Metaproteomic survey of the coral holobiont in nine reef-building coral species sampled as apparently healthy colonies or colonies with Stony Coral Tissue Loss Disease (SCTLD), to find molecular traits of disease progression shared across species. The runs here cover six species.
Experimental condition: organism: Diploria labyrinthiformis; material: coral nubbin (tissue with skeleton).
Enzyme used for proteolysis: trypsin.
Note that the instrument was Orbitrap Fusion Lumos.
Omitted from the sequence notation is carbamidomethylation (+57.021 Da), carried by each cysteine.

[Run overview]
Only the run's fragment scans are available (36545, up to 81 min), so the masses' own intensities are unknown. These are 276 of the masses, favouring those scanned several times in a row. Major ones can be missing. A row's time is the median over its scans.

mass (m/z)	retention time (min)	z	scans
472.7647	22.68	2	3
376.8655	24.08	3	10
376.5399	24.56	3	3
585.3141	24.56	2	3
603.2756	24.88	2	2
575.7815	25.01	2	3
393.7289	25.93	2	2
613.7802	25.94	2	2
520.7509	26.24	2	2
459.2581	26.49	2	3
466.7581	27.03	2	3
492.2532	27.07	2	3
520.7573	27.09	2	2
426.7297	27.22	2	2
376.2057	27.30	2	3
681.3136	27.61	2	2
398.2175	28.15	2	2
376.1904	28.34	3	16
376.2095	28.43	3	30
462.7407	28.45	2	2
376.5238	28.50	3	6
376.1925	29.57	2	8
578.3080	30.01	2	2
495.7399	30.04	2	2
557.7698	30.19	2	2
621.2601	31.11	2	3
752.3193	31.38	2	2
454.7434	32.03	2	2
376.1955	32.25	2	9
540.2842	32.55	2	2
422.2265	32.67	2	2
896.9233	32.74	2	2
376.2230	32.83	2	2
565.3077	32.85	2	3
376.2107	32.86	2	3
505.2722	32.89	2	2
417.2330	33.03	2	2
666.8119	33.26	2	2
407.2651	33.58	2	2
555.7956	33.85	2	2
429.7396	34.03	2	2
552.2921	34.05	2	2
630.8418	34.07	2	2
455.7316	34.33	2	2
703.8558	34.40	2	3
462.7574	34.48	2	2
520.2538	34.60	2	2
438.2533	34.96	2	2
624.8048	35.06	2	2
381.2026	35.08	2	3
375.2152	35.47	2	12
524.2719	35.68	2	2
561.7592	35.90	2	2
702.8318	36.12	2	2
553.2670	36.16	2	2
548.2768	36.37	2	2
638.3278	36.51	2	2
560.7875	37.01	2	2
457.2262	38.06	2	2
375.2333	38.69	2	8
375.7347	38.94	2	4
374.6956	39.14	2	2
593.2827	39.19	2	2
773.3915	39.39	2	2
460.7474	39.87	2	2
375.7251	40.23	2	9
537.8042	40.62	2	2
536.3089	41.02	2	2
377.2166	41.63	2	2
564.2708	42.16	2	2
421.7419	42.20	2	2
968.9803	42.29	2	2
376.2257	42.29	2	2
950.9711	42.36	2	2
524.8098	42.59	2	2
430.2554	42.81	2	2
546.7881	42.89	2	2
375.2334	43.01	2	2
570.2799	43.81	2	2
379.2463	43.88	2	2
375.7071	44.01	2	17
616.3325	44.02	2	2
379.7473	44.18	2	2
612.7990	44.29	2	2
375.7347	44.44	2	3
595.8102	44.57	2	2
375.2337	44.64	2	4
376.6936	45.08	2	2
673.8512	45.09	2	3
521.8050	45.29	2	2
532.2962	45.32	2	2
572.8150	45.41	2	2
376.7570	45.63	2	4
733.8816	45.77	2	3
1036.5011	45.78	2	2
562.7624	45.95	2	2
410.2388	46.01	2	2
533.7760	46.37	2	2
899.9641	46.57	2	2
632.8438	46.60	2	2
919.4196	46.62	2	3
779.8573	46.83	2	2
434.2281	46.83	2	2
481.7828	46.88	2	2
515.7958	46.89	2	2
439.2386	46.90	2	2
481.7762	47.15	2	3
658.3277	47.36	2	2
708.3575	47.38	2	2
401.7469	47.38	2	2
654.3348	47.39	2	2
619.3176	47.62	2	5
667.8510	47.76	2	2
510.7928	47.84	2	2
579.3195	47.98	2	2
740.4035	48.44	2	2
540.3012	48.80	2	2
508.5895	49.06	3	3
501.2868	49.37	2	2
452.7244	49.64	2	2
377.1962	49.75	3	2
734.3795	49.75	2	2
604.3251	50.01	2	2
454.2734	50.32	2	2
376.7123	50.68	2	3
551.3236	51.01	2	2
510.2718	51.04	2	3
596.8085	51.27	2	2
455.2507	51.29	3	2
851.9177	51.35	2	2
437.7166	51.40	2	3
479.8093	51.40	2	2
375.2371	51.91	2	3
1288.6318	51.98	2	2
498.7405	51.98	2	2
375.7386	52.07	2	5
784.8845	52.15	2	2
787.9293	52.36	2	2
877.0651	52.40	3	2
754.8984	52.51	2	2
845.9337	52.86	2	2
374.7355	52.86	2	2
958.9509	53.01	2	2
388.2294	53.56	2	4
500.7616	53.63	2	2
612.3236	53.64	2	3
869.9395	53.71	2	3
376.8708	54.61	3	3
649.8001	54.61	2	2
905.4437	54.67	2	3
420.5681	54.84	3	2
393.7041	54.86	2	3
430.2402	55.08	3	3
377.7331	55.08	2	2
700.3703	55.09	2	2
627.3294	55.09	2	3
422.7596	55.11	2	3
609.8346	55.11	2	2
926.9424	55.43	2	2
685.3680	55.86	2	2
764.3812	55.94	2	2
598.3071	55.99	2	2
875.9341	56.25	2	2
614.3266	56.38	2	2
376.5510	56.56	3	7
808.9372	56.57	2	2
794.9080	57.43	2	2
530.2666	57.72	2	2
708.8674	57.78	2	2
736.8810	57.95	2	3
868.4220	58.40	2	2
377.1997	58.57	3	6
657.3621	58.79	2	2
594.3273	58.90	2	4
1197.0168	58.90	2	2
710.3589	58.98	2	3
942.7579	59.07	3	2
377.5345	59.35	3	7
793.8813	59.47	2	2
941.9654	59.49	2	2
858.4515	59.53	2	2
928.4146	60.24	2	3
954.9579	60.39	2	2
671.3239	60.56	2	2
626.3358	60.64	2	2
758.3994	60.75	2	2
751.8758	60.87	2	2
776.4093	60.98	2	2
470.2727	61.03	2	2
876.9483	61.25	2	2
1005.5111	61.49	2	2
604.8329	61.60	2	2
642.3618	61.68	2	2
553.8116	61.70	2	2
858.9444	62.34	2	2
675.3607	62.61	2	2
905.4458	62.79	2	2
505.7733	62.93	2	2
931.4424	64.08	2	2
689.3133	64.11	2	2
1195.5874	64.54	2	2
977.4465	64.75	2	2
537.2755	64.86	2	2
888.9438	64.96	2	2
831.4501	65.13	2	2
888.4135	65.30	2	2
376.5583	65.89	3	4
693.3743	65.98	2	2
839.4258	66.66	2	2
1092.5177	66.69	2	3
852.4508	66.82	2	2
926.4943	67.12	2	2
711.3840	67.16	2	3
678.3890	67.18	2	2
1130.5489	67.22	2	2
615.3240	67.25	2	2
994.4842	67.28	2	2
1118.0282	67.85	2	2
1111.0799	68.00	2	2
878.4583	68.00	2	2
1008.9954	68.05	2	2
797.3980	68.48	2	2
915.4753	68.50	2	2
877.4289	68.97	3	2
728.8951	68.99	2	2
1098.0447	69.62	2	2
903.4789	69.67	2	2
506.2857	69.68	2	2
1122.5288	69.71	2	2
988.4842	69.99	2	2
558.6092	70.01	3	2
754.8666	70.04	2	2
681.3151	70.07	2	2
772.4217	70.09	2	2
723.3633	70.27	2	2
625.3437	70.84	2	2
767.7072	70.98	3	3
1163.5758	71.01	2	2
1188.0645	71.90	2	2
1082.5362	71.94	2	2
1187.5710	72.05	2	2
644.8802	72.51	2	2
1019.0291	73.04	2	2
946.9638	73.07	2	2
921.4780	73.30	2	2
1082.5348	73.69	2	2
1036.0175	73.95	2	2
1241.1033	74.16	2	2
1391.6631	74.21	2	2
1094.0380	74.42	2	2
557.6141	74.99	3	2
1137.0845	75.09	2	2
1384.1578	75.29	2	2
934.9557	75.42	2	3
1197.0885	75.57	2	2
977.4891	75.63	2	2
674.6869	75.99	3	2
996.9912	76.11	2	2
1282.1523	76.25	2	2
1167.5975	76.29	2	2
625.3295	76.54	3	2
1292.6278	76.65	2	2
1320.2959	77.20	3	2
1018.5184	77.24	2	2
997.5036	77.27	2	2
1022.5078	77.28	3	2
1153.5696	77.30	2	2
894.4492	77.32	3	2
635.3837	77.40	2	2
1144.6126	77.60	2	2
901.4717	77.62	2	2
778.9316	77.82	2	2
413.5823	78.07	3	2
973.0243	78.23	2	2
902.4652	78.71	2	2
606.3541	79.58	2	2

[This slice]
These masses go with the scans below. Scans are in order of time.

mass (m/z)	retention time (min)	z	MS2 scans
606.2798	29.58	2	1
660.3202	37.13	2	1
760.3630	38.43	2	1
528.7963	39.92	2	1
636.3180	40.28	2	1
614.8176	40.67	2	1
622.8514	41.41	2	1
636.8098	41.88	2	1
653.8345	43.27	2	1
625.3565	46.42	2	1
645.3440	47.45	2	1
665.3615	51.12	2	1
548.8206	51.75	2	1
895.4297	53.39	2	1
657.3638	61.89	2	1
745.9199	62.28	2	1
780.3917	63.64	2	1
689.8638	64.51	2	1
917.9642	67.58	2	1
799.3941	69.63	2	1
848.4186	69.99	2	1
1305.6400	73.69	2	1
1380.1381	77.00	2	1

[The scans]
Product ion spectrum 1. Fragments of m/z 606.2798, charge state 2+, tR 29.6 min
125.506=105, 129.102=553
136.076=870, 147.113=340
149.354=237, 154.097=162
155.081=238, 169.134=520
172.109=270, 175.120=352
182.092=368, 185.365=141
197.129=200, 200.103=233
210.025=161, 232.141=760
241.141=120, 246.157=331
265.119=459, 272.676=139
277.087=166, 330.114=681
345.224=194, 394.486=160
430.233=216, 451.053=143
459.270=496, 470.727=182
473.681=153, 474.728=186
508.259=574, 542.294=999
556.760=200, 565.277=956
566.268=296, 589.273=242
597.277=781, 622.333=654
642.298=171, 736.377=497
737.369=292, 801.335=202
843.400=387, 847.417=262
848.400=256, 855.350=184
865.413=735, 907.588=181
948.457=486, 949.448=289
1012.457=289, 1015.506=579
Proposed peptide: QAM[+15.9949]ENYNIGR [high, 99%]
Peak identities:
ion	m/z
y1+	175.120
y2+	232.141
y3+	345.224
y4+	459.270
y5+	622.333
y6+	736.377
y7+	865.413
y8+	1012.457
b2+	200.103
y7-H2O+	847.417
y7-NH3+	848.400
y8-CH4SO+	948.457
b2-H2O+	182.092
b3-NH3+	330.114
a2+	172.109
parent-H2O++	597.277
int. M[+15.9949]E	277.087
imm. Y	136.076

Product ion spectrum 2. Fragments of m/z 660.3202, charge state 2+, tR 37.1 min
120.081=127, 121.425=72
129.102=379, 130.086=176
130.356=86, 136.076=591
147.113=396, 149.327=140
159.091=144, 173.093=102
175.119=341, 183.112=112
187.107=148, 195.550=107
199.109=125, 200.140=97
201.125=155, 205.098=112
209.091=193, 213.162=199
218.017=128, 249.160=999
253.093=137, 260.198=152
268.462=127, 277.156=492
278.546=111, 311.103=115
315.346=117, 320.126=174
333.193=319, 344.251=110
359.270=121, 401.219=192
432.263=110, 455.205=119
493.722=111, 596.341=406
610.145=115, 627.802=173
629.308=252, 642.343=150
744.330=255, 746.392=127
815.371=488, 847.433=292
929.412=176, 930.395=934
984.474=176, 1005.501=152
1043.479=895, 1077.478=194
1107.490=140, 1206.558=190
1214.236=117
Proposed peptide: IYIDAN[+0.9840]NNPER [fairly high, 90%]; alternatively IYIDANNN[+0.9840]PER [very low, 5%]
Same sequence; the site is what is uncertain.
Peak identities, taking the likeliest candidate:
ion	m/z
y1+	175.119
y3+	401.219
y5+	629.308
y6+	744.330
y7+	815.371
y8+	930.395
y9+	1043.479
b2+	277.156
a2+	249.160
imm. Y	136.076

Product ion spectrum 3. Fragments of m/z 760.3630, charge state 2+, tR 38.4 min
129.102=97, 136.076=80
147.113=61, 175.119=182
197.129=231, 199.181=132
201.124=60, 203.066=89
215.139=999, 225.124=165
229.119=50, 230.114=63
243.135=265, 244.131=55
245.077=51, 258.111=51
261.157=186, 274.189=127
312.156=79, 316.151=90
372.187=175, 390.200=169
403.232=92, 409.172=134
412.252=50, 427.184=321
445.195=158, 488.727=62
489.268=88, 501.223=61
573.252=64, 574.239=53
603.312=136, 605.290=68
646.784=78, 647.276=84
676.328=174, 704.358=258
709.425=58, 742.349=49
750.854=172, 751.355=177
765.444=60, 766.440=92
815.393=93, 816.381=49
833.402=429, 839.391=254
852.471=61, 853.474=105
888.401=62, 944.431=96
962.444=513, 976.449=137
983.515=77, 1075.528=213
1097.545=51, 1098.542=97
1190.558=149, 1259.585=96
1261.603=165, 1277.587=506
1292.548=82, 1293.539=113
Proposed peptide: LIDSN[+0.9840]HYASDEVR [low, 60%]; alternatively LIDSNHYASDEVR as its M+1 isotope [very low, 35%]
A deamidated peptide is hard to tell from a heavier isotope of the unmodified one.
Peak identities, taking the likeliest candidate:
ion	m/z
y1+	175.119
y2+	274.189
y3+	403.232
y5+	605.290
y6+	676.328
y7+	839.391
y8+	976.449
y8++	488.727
y11+	1293.539
y11++	647.276
a2+	199.181
parent-H2O++	751.355
imm. Y	136.076

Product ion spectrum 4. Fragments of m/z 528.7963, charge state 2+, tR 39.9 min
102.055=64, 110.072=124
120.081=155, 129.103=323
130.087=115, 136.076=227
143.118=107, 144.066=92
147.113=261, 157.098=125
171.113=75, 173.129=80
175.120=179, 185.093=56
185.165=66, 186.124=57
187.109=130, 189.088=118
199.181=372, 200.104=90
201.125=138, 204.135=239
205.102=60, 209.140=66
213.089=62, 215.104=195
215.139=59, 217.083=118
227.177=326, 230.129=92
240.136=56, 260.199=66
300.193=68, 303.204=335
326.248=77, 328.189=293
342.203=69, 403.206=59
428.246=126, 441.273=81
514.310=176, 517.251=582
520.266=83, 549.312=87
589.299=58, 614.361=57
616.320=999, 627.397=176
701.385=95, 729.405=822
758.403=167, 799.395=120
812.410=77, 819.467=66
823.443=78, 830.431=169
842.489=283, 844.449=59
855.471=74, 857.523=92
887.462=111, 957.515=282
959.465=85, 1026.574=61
Proposed peptide: VDILVNNGGR [high, 99%]
Peak identities:
ion	m/z
y1+	175.120
y4+	403.206
y5+	517.251
y6+	616.320
y7+	729.405
y8+	842.489
y9+	957.515
b2+	215.104
b3+	328.189
b4+	441.273
a2+	187.109
a3+	300.193
int. ILV	326.248
int. DIL	342.203

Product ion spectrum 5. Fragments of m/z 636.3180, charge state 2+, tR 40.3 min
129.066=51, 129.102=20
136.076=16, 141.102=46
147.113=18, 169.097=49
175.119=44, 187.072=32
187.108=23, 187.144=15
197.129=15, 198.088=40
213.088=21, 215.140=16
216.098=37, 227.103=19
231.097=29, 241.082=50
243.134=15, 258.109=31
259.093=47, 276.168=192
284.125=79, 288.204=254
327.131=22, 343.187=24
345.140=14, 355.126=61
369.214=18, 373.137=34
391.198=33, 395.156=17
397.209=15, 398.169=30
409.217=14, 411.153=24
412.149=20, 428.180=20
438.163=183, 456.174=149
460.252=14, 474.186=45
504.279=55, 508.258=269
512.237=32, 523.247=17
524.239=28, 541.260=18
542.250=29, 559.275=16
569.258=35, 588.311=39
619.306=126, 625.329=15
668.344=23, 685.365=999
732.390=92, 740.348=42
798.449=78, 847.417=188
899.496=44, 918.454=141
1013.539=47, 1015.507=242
Proposed peptide: EENTLPGAGDIR [high, 99%]
Peak identities:
ion	m/z
y1+	175.119
y2+	288.204
y4+	460.252
y6+	588.311
y7+	685.365
y7++	343.187
y8+	798.449
y9+	899.496
y10+	1013.539
b2+	259.093
b3+	373.137
b4+	474.186
y7-NH3+	668.344
b2-H2O+	241.082
b3-H2O+	355.126
b4-H2O+	456.174
b5-H2O+	569.258
a2+	231.097
a3+	345.140
int. GA	129.066
int. TL-CO	187.144
int. TL-H2O	197.129
int. NT-H2O	198.088
int. TL	215.140
int. NT	216.098
int. TLPG	369.214
int. PGAGD	398.169

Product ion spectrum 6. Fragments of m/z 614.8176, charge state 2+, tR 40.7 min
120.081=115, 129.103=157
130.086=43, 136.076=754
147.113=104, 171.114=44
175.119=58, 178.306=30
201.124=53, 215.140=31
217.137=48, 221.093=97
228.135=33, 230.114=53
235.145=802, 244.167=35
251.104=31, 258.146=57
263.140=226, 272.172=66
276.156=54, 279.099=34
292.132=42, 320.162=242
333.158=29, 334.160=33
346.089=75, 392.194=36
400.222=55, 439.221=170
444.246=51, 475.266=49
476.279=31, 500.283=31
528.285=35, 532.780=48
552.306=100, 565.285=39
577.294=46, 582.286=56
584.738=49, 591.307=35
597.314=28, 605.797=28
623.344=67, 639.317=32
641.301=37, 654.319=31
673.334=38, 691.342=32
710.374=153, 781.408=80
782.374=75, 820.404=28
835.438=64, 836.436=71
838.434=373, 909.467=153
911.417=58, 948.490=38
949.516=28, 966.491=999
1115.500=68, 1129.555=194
Proposed peptide: VYGAGASALYEK [high, 99%]
Peak identities:
ion	m/z
y1+	147.113
y2+	276.156
y3+	439.221
y4+	552.306
y5+	623.344
y6+	710.374
y7+	781.408
y8+	838.434
y9+	909.467
y10+	966.491
y11+	1129.555
y11++	565.285
b2+	263.140
b3+	320.162
y1-H2O+	129.103
y1-NH3+	130.086
y2-H2O+	258.146
y10-H2O+	948.490
a2+	235.145
int. YG	221.093
int. ASA	230.114
int. YGA	292.132
imm. Y	136.076

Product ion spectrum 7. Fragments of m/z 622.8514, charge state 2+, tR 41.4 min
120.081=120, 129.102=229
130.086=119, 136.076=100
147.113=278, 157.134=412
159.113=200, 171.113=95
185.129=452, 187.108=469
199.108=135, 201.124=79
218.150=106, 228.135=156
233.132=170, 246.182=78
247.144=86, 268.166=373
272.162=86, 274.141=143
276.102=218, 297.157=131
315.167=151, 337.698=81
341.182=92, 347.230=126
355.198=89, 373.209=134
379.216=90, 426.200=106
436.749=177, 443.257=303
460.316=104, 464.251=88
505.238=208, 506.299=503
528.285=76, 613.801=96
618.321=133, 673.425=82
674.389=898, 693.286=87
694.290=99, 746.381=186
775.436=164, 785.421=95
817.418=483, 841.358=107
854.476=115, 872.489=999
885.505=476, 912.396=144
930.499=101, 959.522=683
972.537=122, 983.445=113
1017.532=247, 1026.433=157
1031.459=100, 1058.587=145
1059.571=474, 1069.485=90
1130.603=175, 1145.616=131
Proposed peptide: VSVSPTPAPYVK [high, 99%]
Peak identities:
ion	m/z
y1+	147.113
y2+	246.182
y4+	506.299
y6+	674.389
y6++	337.698
y7+	775.436
y8+	872.489
y8++	436.749
y9+	959.522
y10+	1058.587
y11+	1145.616
b2+	187.108
b4+	373.209
y1-H2O+	129.102
y1-NH3+	130.086
y7-H2O++	379.216
y8-H2O+	854.476
b3-H2O+	268.166
b4-H2O+	355.198
a2+	159.113
int. PT-CO	171.113
int. PT	199.108
int. SVS	274.141
int. PTPAP	464.251
int. PAPYV	528.285
imm. Y	136.076

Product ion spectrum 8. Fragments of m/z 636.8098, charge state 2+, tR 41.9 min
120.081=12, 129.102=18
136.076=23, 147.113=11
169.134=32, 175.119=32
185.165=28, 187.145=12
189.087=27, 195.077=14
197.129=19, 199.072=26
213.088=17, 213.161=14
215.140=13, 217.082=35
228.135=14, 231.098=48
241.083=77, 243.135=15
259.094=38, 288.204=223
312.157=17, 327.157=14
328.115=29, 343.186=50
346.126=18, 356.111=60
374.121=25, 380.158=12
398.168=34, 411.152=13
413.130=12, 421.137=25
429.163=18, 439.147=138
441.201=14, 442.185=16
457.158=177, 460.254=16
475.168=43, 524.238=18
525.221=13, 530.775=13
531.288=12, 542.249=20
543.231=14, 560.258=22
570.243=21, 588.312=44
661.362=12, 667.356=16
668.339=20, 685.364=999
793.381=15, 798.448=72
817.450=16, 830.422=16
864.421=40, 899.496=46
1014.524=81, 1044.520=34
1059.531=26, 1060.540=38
Relative to scan 5, this peptide measures about 0.98 Da heavier. The peaks in common include scan 5's y1+, y2+, y4+, y6+, y7+, y7++, y8+ and y9+. Shifted by that mass: that scan's b3+ to 374.121, b4+ to 475.168, y10+ to 1014.524.
Proposed peptide: EEN[+0.9840]TLPGAGDIR [high, 99%]
Peak identities:
ion	m/z
y1+	175.119
y2+	288.204
y4+	460.254
y5+	531.288
y6+	588.312
y7+	685.364
y7++	343.186
y8+	798.448
y9+	899.496
y10+	1014.524
b2+	259.094
b3+	374.121
b4+	475.168
y7-H2O+	667.356
y7-NH3+	668.339
b2-H2O+	241.083
b3-H2O+	356.111
b4-H2O+	457.158
b5-H2O+	570.243
a2+	231.098
a3+	346.126
int. TL-CO	187.145
int. N[+0.9840]T-CO	189.087
int. TL-H2O	197.129
int. N[+0.9840]T-H2O	199.072
int. TL	215.140
int. N[+0.9840]T	217.082
int. PGAGD	398.168

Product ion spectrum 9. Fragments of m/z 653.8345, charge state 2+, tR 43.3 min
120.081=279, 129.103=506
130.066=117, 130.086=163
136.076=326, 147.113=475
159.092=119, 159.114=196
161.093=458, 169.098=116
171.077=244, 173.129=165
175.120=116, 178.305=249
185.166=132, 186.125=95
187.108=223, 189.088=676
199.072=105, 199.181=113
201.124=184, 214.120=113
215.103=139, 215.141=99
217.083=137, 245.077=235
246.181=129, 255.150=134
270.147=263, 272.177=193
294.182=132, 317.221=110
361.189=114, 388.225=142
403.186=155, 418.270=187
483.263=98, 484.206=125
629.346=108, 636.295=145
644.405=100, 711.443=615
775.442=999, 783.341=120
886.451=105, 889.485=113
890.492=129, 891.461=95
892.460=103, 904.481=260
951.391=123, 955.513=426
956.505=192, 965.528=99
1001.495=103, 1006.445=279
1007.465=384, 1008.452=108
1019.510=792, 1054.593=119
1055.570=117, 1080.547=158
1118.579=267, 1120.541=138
Proposed peptide: TSVN[+0.9840]EPM[+15.9949]LTGIK [high, 98%]
Peak identities:
ion	m/z
y1+	147.113
y3+	317.221
y4+	418.270
y7+	775.442
y7++	388.225
y8+	904.481
y9+	1019.510
y10+	1118.579
b2+	189.088
b4+	403.186
y1-H2O+	129.103
y1-NH3+	130.086
y7-CH4SO+	711.443
y9-CH4SO+	955.513
y9-H2O+	1001.495
b2-H2O+	171.077
b3-H2O+	270.147
a2+	161.093

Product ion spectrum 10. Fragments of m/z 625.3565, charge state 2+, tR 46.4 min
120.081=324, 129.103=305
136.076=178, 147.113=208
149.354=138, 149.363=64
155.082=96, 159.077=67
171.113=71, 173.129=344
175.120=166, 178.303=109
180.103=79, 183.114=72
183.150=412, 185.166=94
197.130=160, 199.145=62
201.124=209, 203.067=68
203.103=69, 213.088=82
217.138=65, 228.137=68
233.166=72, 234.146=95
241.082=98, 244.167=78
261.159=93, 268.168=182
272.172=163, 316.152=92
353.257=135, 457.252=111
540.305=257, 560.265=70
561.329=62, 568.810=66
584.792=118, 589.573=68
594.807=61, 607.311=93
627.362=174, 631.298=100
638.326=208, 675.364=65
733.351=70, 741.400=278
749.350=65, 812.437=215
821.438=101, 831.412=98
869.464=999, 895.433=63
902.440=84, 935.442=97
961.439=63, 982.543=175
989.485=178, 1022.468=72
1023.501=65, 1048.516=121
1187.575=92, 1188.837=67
Proposed peptide: LGPIGANGLANPR [high, 99%]
Peak identities:
ion	m/z
y1+	175.120
y2+	272.172
y4+	457.252
y6+	627.362
y7+	741.400
y8+	812.437
y9+	869.464
y10+	982.543
y11++	540.305
y12++	568.810
b2+	171.113
b3+	268.168

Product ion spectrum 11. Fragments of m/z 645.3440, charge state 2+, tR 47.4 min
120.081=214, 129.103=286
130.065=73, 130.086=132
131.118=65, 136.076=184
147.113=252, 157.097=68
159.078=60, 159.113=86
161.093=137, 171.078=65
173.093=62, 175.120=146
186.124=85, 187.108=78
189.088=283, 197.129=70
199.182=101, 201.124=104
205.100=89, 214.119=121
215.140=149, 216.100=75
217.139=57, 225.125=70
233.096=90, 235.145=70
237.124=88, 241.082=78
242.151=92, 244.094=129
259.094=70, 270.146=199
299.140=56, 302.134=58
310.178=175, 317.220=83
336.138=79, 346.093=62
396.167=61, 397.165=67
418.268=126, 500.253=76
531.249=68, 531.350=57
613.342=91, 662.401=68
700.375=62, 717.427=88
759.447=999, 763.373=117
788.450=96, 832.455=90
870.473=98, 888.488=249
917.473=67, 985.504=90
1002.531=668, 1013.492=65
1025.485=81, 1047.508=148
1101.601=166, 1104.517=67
Relative to scan 9, the neutral mass is about 16.98 Da lighter. The peaks in common include scan 9's b2+, y1+, y3+ and y4+. Moved by the same mass: scan 9's y9+ to 1002.531, y10+ to 1101.601.
Proposed peptide: TSVNEPMLTGIK [high, 99%]
Peak identities:
ion	m/z
y1+	147.113
y3+	317.220
y4+	418.268
y5+	531.350
y7+	759.447
y8+	888.488
y9+	1002.531
y10+	1101.601
b2+	189.088
y1-H2O+	129.103
y1-NH3+	130.086
y8-H2O+	870.473
y9-NH3+	985.504
b2-H2O+	171.078
b3-H2O+	270.146
a2+	161.093
int. TG	159.078
int. SV-CO	159.113
int. VN-CO	186.124
int. SV	187.108
int. LT-H2O	197.129
int. VN	214.119
int. LT	215.140
int. NE-CO	216.100
int. NE	244.094
int. PMLTG	500.253
int. PMLTGI	613.342

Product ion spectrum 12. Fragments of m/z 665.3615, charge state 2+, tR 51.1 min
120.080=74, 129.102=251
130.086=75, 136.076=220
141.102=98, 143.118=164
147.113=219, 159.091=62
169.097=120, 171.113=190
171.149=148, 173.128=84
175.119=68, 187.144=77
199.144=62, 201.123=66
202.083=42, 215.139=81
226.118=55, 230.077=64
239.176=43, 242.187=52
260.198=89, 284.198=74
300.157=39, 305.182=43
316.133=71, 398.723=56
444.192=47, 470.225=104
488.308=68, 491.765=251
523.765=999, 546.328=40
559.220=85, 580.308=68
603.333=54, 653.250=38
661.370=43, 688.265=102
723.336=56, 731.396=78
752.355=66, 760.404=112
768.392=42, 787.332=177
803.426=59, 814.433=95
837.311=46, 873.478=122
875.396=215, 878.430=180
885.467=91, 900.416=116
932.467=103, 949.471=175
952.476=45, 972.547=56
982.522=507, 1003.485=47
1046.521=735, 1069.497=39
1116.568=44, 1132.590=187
Proposed peptide: GLIPAM[+15.9949]QDEVLK [high, 99%]
Peak identities:
ion	m/z
y1+	147.113
y2+	260.198
y4+	488.308
y5+	603.333
y6+	731.396
y7+	878.430
y8+	949.471
y9+	1046.521
y9++	523.765
y10++	580.308
b2+	171.113
b3+	284.198
y1-H2O+	129.102
y1-NH3+	130.086
y2-H2O+	242.187
y7-CH4SO+	814.433
y8-CH4SO+	885.467
y9-CH4SO+	982.522
y9-CH4SO++	491.765
a2+	143.118
int. PAM[+15.9949]	316.133
int. PAM[+15.9949]Q	444.192
int. PAM[+15.9949]QD	559.220
int. PAM[+15.9949]QDE	688.265

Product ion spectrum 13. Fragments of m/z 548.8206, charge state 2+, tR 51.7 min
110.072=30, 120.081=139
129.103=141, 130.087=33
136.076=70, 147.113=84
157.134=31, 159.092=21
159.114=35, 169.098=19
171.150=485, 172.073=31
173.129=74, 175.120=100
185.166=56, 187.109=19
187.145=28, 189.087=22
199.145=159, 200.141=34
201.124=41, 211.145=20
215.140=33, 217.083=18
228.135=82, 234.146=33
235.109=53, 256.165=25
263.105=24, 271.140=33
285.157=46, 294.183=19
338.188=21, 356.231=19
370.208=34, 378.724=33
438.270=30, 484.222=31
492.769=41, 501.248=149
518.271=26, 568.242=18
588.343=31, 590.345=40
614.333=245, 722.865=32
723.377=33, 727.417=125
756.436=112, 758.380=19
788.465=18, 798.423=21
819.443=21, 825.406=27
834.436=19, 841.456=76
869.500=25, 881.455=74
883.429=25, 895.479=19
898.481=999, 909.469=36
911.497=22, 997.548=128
Proposed peptide: VVGNLIYYR [fairly high, 90%]
Peak identities:
ion	m/z
y1+	175.120
y2+	338.188
y3+	501.248
y4+	614.333
y5+	727.417
y6+	841.456
y7+	898.481
y8+	997.548
b2+	199.145
b3+	256.165
b4+	370.208
y3-NH3+	484.222
y7-NH3+	881.455
a2+	171.150
int. GN	172.073
int. NL-CO	200.141
int. NL	228.135
int. VGN	271.140
int. GNL	285.157
imm. Y	136.076

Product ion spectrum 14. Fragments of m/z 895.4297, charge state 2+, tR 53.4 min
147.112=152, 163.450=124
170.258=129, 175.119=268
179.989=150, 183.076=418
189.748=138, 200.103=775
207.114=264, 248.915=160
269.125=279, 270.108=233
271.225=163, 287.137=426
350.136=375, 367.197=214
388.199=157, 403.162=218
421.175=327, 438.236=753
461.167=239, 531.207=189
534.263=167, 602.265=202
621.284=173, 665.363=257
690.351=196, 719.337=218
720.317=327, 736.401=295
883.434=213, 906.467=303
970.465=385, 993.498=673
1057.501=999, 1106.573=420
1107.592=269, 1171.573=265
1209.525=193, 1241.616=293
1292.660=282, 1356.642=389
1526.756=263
Proposed peptide: AQSFDALSSM[+15.9949]ANIAGYK [high, 99%]
Peak identities:
ion	m/z
y1+	147.112
y3+	367.197
y4+	438.236
y6+	665.363
y7+	736.401
y8+	883.434
y9+	970.465
y10+	1057.501
y12+	1241.616
y13+	1356.642
b2+	200.103
b3+	287.137
y9-CH4SO+	906.467
y10-CH4SO+	993.498
y15-CH4SO+	1526.756
b2-NH3+	183.076
b3-H2O+	269.125
b3-NH3+	270.108
b6-H2O+	602.265
int. SFD	350.136
int. SFDA	421.175

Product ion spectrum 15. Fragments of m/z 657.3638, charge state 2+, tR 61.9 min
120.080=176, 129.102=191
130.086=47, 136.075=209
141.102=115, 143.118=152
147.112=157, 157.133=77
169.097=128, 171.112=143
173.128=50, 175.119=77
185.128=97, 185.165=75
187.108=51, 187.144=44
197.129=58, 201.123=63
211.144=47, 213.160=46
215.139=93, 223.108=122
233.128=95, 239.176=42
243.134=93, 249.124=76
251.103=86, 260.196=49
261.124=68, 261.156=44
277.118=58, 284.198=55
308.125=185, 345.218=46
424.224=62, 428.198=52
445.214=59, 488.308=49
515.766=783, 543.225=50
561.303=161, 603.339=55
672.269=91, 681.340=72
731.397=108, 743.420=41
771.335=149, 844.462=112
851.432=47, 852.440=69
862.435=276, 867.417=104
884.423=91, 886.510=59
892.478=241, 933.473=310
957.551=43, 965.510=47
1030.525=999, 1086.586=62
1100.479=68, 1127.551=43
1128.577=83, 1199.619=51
Against scan 12, the neutral mass is about 16.00 Da lighter. Recurring here: scan 12's b2+, b3+, y1+, y2+, y4+, y5+ and y6+. Shifted by that mass, divided by the ion's charge: that scan's y7+ to 862.435, y8+ to 933.473, y9+ to 1030.525, y9++ to 515.766.
Proposed peptide: GLIPAMQDEVLK [high, 99%]
Peak identities:
ion	m/z
y1+	147.112
y2+	260.196
y4+	488.308
y5+	603.339
y6+	731.397
y7+	862.435
y8+	933.473
y9+	1030.525
y9++	515.766
b2+	171.112
b3+	284.198
y1-H2O+	129.102
y1-NH3+	130.086
a2+	143.118
int. PA-CO	141.102
int. PA	169.097
int. VL-CO	185.165
int. IP	211.144
int. VL	213.160
int. PAMQ	428.198
int. PAMQD	543.225
int. PAMQDE	672.269

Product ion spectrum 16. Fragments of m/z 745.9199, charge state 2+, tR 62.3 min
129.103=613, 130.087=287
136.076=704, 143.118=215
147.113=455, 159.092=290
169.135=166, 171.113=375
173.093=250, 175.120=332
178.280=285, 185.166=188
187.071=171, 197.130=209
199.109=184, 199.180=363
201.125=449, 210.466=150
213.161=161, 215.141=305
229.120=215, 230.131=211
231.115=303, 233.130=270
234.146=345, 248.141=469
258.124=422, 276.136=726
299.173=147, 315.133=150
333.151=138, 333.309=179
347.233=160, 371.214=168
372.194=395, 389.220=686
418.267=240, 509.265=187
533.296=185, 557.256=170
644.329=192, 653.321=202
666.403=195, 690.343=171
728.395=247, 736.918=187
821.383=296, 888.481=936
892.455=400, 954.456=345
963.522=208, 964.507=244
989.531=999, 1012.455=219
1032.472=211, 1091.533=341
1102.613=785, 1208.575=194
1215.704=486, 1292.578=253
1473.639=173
Proposed peptide: QFLLTGAQVDALSK [high, 99%]
Peak identities:
ion	m/z
y1+	147.113
y2+	234.146
y3+	347.233
y4+	418.267
y5+	533.296
y9+	888.481
y10+	989.531
y11+	1102.613
y12+	1215.704
b2+	276.136
b3+	389.220
y1-H2O+	129.103
y1-NH3+	130.087
b2-H2O+	258.124
b3-H2O+	371.214
b3-NH3+	372.194
a2+	248.141
parent-H2O++	736.918
int. DA	187.071
int. LT-H2O	197.130
int. LS	201.125
int. LT	215.141
int. AQV	299.173

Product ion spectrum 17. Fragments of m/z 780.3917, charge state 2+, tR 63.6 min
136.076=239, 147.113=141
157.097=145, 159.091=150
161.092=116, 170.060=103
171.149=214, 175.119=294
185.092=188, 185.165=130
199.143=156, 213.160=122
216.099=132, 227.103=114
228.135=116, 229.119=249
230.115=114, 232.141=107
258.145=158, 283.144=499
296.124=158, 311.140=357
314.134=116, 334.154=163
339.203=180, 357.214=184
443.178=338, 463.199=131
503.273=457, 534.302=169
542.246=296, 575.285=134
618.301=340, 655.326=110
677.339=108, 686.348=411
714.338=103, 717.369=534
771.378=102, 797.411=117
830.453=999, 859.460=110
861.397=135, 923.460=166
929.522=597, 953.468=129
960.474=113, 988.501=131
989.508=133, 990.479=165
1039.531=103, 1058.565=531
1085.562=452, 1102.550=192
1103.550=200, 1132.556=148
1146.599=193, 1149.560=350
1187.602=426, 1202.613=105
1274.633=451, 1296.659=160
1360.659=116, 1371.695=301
Proposed peptide: TSPSEEVIVDAWAR [high, 99%]
Peak identities:
ion	m/z
y1+	175.119
y4+	503.273
y5+	618.301
y6+	717.369
y7+	830.453
y8+	929.522
y9+	1058.565
y10+	1187.602
y11+	1274.633
y12+	1371.695
y12++	686.348
y12-H2O++	677.339
a2+	161.092
a3+	258.145
parent-H2O++	771.378
int. SP-CO	157.097
int. SP	185.092
int. VI-CO	185.165
int. VI	213.160
int. EV	229.119
int. PSE-H2O	296.124
int. PSE	314.134
int. PSEE	443.178
int. PSEEV	542.246
int. PSEEVI	655.326
imm. W	159.091

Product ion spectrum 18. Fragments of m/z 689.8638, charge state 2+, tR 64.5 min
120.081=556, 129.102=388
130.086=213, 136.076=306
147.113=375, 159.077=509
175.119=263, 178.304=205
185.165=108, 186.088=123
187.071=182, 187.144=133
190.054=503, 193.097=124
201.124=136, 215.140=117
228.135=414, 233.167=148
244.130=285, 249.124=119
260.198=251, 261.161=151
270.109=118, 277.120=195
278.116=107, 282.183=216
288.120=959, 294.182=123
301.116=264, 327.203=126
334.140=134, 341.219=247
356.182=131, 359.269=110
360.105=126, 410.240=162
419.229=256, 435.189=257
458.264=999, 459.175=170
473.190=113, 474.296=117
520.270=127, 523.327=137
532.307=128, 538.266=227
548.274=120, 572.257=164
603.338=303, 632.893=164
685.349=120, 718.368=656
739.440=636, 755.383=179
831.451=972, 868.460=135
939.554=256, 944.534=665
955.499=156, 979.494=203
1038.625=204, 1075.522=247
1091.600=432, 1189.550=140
Proposed peptide: TGEFLIDEDVLK [high, 99%]
Peak identities:
ion	m/z
y1+	147.113
y2+	260.198
y3+	359.269
y4+	474.296
y5+	603.338
y6+	718.368
y7+	831.451
y8+	944.534
y9+	1091.600
b2+	159.077
b3+	288.120
b4+	435.189
b5+	548.274
y1-H2O+	129.102
y1-NH3+	130.086
b3-H2O+	270.109
int. GEF	334.140
int. DED	360.105
int. DEDV	459.175
int. IDED	473.190
imm. F	120.081

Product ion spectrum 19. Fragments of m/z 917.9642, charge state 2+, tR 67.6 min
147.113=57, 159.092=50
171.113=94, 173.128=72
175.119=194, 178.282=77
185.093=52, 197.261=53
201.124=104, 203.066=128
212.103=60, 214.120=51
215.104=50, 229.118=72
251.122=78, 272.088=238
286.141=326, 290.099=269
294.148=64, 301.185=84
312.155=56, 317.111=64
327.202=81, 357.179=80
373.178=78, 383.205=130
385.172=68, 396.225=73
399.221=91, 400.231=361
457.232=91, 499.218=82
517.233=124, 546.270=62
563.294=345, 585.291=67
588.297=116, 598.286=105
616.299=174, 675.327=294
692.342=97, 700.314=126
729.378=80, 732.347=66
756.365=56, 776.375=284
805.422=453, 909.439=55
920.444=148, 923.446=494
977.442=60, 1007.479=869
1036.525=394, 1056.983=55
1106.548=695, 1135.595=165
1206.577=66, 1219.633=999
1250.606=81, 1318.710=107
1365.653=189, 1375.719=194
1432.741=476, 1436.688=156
Proposed peptide: SDSLGGVIVSDLEYPQR [low, 40%]; alternatively SDSLGGVVISDLEYPQR [very low, 30%]
These differ by one swap of neighbours.
Peak identities, taking the likeliest candidate:
ion	m/z
y1+	175.119
y3+	400.231
y4+	563.294
y5+	692.342
y6+	805.422
y7+	920.444
y8+	1007.479
y9+	1106.548
y10+	1219.633
y11+	1318.710
y12+	1375.719
y13+	1432.741
b2+	203.066
b3+	290.099
b6+	517.233
b7+	616.299
b8+	729.378
y3-NH3+	383.205
y4-NH3+	546.270
b3-H2O+	272.088
b4-H2O+	385.172
b6-H2O+	499.218
b7-H2O+	598.286
a7+	588.297
parent-NH3++	909.439
int. LG	171.113
int. SL-CO	173.128
int. SL	201.124
int. GGV	214.120
int. DL	229.118
int. LGGV	327.202

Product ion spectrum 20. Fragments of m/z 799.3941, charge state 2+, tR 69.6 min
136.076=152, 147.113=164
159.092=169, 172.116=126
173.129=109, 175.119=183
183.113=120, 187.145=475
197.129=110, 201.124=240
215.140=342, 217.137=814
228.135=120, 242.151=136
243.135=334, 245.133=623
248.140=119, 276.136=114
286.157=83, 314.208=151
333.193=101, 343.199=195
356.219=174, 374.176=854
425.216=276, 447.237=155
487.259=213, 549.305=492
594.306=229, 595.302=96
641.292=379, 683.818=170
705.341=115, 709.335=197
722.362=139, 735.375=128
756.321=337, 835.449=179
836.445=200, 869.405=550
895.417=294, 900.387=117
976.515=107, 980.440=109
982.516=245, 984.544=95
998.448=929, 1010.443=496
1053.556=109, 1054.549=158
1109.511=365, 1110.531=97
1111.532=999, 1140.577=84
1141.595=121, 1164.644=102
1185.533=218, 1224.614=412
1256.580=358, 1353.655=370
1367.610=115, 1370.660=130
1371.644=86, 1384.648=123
Proposed peptide: LNDN[+0.9840]SAFLQFNWK [medium, 75%]; alternatively LNDNSAFLQFNWK as its M+1 isotope [very low, 10%]
A deamidated peptide is hard to tell from a heavier isotope of the unmodified one.
Peak identities, taking the likeliest candidate:
ion	m/z
y1+	147.113
y2+	333.193
y3+	447.237
y4+	594.306
y5+	722.362
y6+	835.449
y7+	982.516
y8+	1053.556
y9+	1140.577
b2+	228.135
y5-NH3+	705.341
imm. W	159.092

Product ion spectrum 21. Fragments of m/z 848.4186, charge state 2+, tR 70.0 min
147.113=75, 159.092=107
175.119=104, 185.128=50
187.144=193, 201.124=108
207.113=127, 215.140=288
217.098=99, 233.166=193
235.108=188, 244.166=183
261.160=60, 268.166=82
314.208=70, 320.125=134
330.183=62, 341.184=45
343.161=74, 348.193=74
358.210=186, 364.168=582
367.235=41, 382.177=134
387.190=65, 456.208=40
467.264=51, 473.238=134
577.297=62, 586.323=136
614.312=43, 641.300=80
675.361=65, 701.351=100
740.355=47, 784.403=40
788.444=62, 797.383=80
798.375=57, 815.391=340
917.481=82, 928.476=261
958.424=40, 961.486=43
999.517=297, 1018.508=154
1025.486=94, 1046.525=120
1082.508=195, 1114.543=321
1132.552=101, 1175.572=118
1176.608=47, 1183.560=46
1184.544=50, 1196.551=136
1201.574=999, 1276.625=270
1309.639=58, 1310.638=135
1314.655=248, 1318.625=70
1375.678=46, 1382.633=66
Proposed peptide: TIVWNGPMGVFEM[+15.9949]AK [high, 99%]
Peak identities:
ion	m/z
y1+	147.113
y5+	641.300
y7+	797.383
y9+	1025.486
y10+	1082.508
y11+	1196.551
y12+	1382.633
b2+	215.140
b3+	314.208
y2-NH3+	201.124
y5-CH4SO+	577.297
y8-NH3++	456.208
y9-CH4SO+	961.486
y10-CH4SO+	1018.508
y11-CH4SO+	1132.552
y12-CH4SO+	1318.625
a2+	187.144
imm. W	159.092

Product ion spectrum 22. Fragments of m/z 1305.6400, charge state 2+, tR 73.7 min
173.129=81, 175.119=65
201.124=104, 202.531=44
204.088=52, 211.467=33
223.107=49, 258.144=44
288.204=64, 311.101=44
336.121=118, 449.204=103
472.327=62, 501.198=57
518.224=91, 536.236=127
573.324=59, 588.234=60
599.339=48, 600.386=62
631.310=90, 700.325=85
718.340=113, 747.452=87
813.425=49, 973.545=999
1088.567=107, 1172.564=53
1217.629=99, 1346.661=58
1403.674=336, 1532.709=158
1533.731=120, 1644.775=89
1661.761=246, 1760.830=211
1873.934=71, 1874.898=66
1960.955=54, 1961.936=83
Proposed peptide: SLGYDLSIVEEGEEDPEFEAILR [fairly high, 90%]
Peak identities:
ion	m/z
y1+	175.119
y2+	288.204
y4+	472.327
y16+	1874.898
y17+	1961.936
b2+	201.124
b3+	258.144
b5+	536.236
b5-H2O+	518.224
b6-H2O+	631.310
b7-H2O+	718.340
a2+	173.129
int. GYD	336.121
int. LGYD	449.204

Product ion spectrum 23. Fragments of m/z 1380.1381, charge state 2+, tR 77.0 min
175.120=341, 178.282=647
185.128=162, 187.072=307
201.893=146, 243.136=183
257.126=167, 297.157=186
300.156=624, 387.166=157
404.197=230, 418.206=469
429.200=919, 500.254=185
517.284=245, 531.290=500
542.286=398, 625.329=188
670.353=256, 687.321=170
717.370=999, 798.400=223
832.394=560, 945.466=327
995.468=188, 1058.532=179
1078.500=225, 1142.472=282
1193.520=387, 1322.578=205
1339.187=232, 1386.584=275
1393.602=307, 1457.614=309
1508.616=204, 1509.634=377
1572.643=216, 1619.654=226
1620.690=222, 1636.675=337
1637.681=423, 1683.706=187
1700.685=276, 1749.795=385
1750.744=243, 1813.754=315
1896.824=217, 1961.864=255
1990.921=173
Proposed peptide: DSLELQQFIQDAEDMYDWLNER as its M+1 isotope [low, 60%]; alternatively DSLELQ[+0.9840]QFIQDAEDMYDWLNER [very low, 25%]
A deamidated peptide is hard to tell from a heavier isotope of the unmodified one.
Peak identities, taking the likeliest candidate:
ion	m/z
y1+	175.120
y3+	418.206
y4+	531.290
y5+	717.370
y6+	832.394
y7+	995.468
int. QQF	404.197

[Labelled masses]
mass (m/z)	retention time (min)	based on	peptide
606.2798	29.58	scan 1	QAM[+15.9949]ENYNIGR
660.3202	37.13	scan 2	IYIDAN[+0.9840]NNPER (site uncertain)
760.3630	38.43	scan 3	LIDSN[+0.9840]HYASDEVR (uncertain)
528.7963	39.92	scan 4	VDILVNNGGR
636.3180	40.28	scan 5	EENTLPGAGDIR
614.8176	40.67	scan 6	VYGAGASALYEK
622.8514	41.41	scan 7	VSVSPTPAPYVK
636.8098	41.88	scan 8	EEN[+0.9840]TLPGAGDIR
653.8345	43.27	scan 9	TSVN[+0.9840]EPM[+15.9949]LTGIK
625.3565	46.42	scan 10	LGPIGANGLANPR
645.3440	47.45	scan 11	TSVNEPMLTGIK
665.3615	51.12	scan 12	GLIPAM[+15.9949]QDEVLK
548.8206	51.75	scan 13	VVGNLIYYR
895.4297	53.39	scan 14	AQSFDALSSM[+15.9949]ANIAGYK
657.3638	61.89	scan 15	GLIPAMQDEVLK
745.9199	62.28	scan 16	QFLLTGAQVDALSK
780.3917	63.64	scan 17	TSPSEEVIVDAWAR
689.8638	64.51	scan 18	TGEFLIDEDVLK
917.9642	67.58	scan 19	SDSLGGVIVSDLEYPQR (only a guess)
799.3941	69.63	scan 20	LNDN[+0.9840]SAFLQFNWK (uncertain)
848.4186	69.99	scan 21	TIVWNGPMGVFEM[+15.9949]AK
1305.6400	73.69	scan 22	SLGYDLSIVEEGEEDPEFEAILR
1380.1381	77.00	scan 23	DSLELQQFIQDAEDMYDWLNER as its M+1 isotope (uncertain)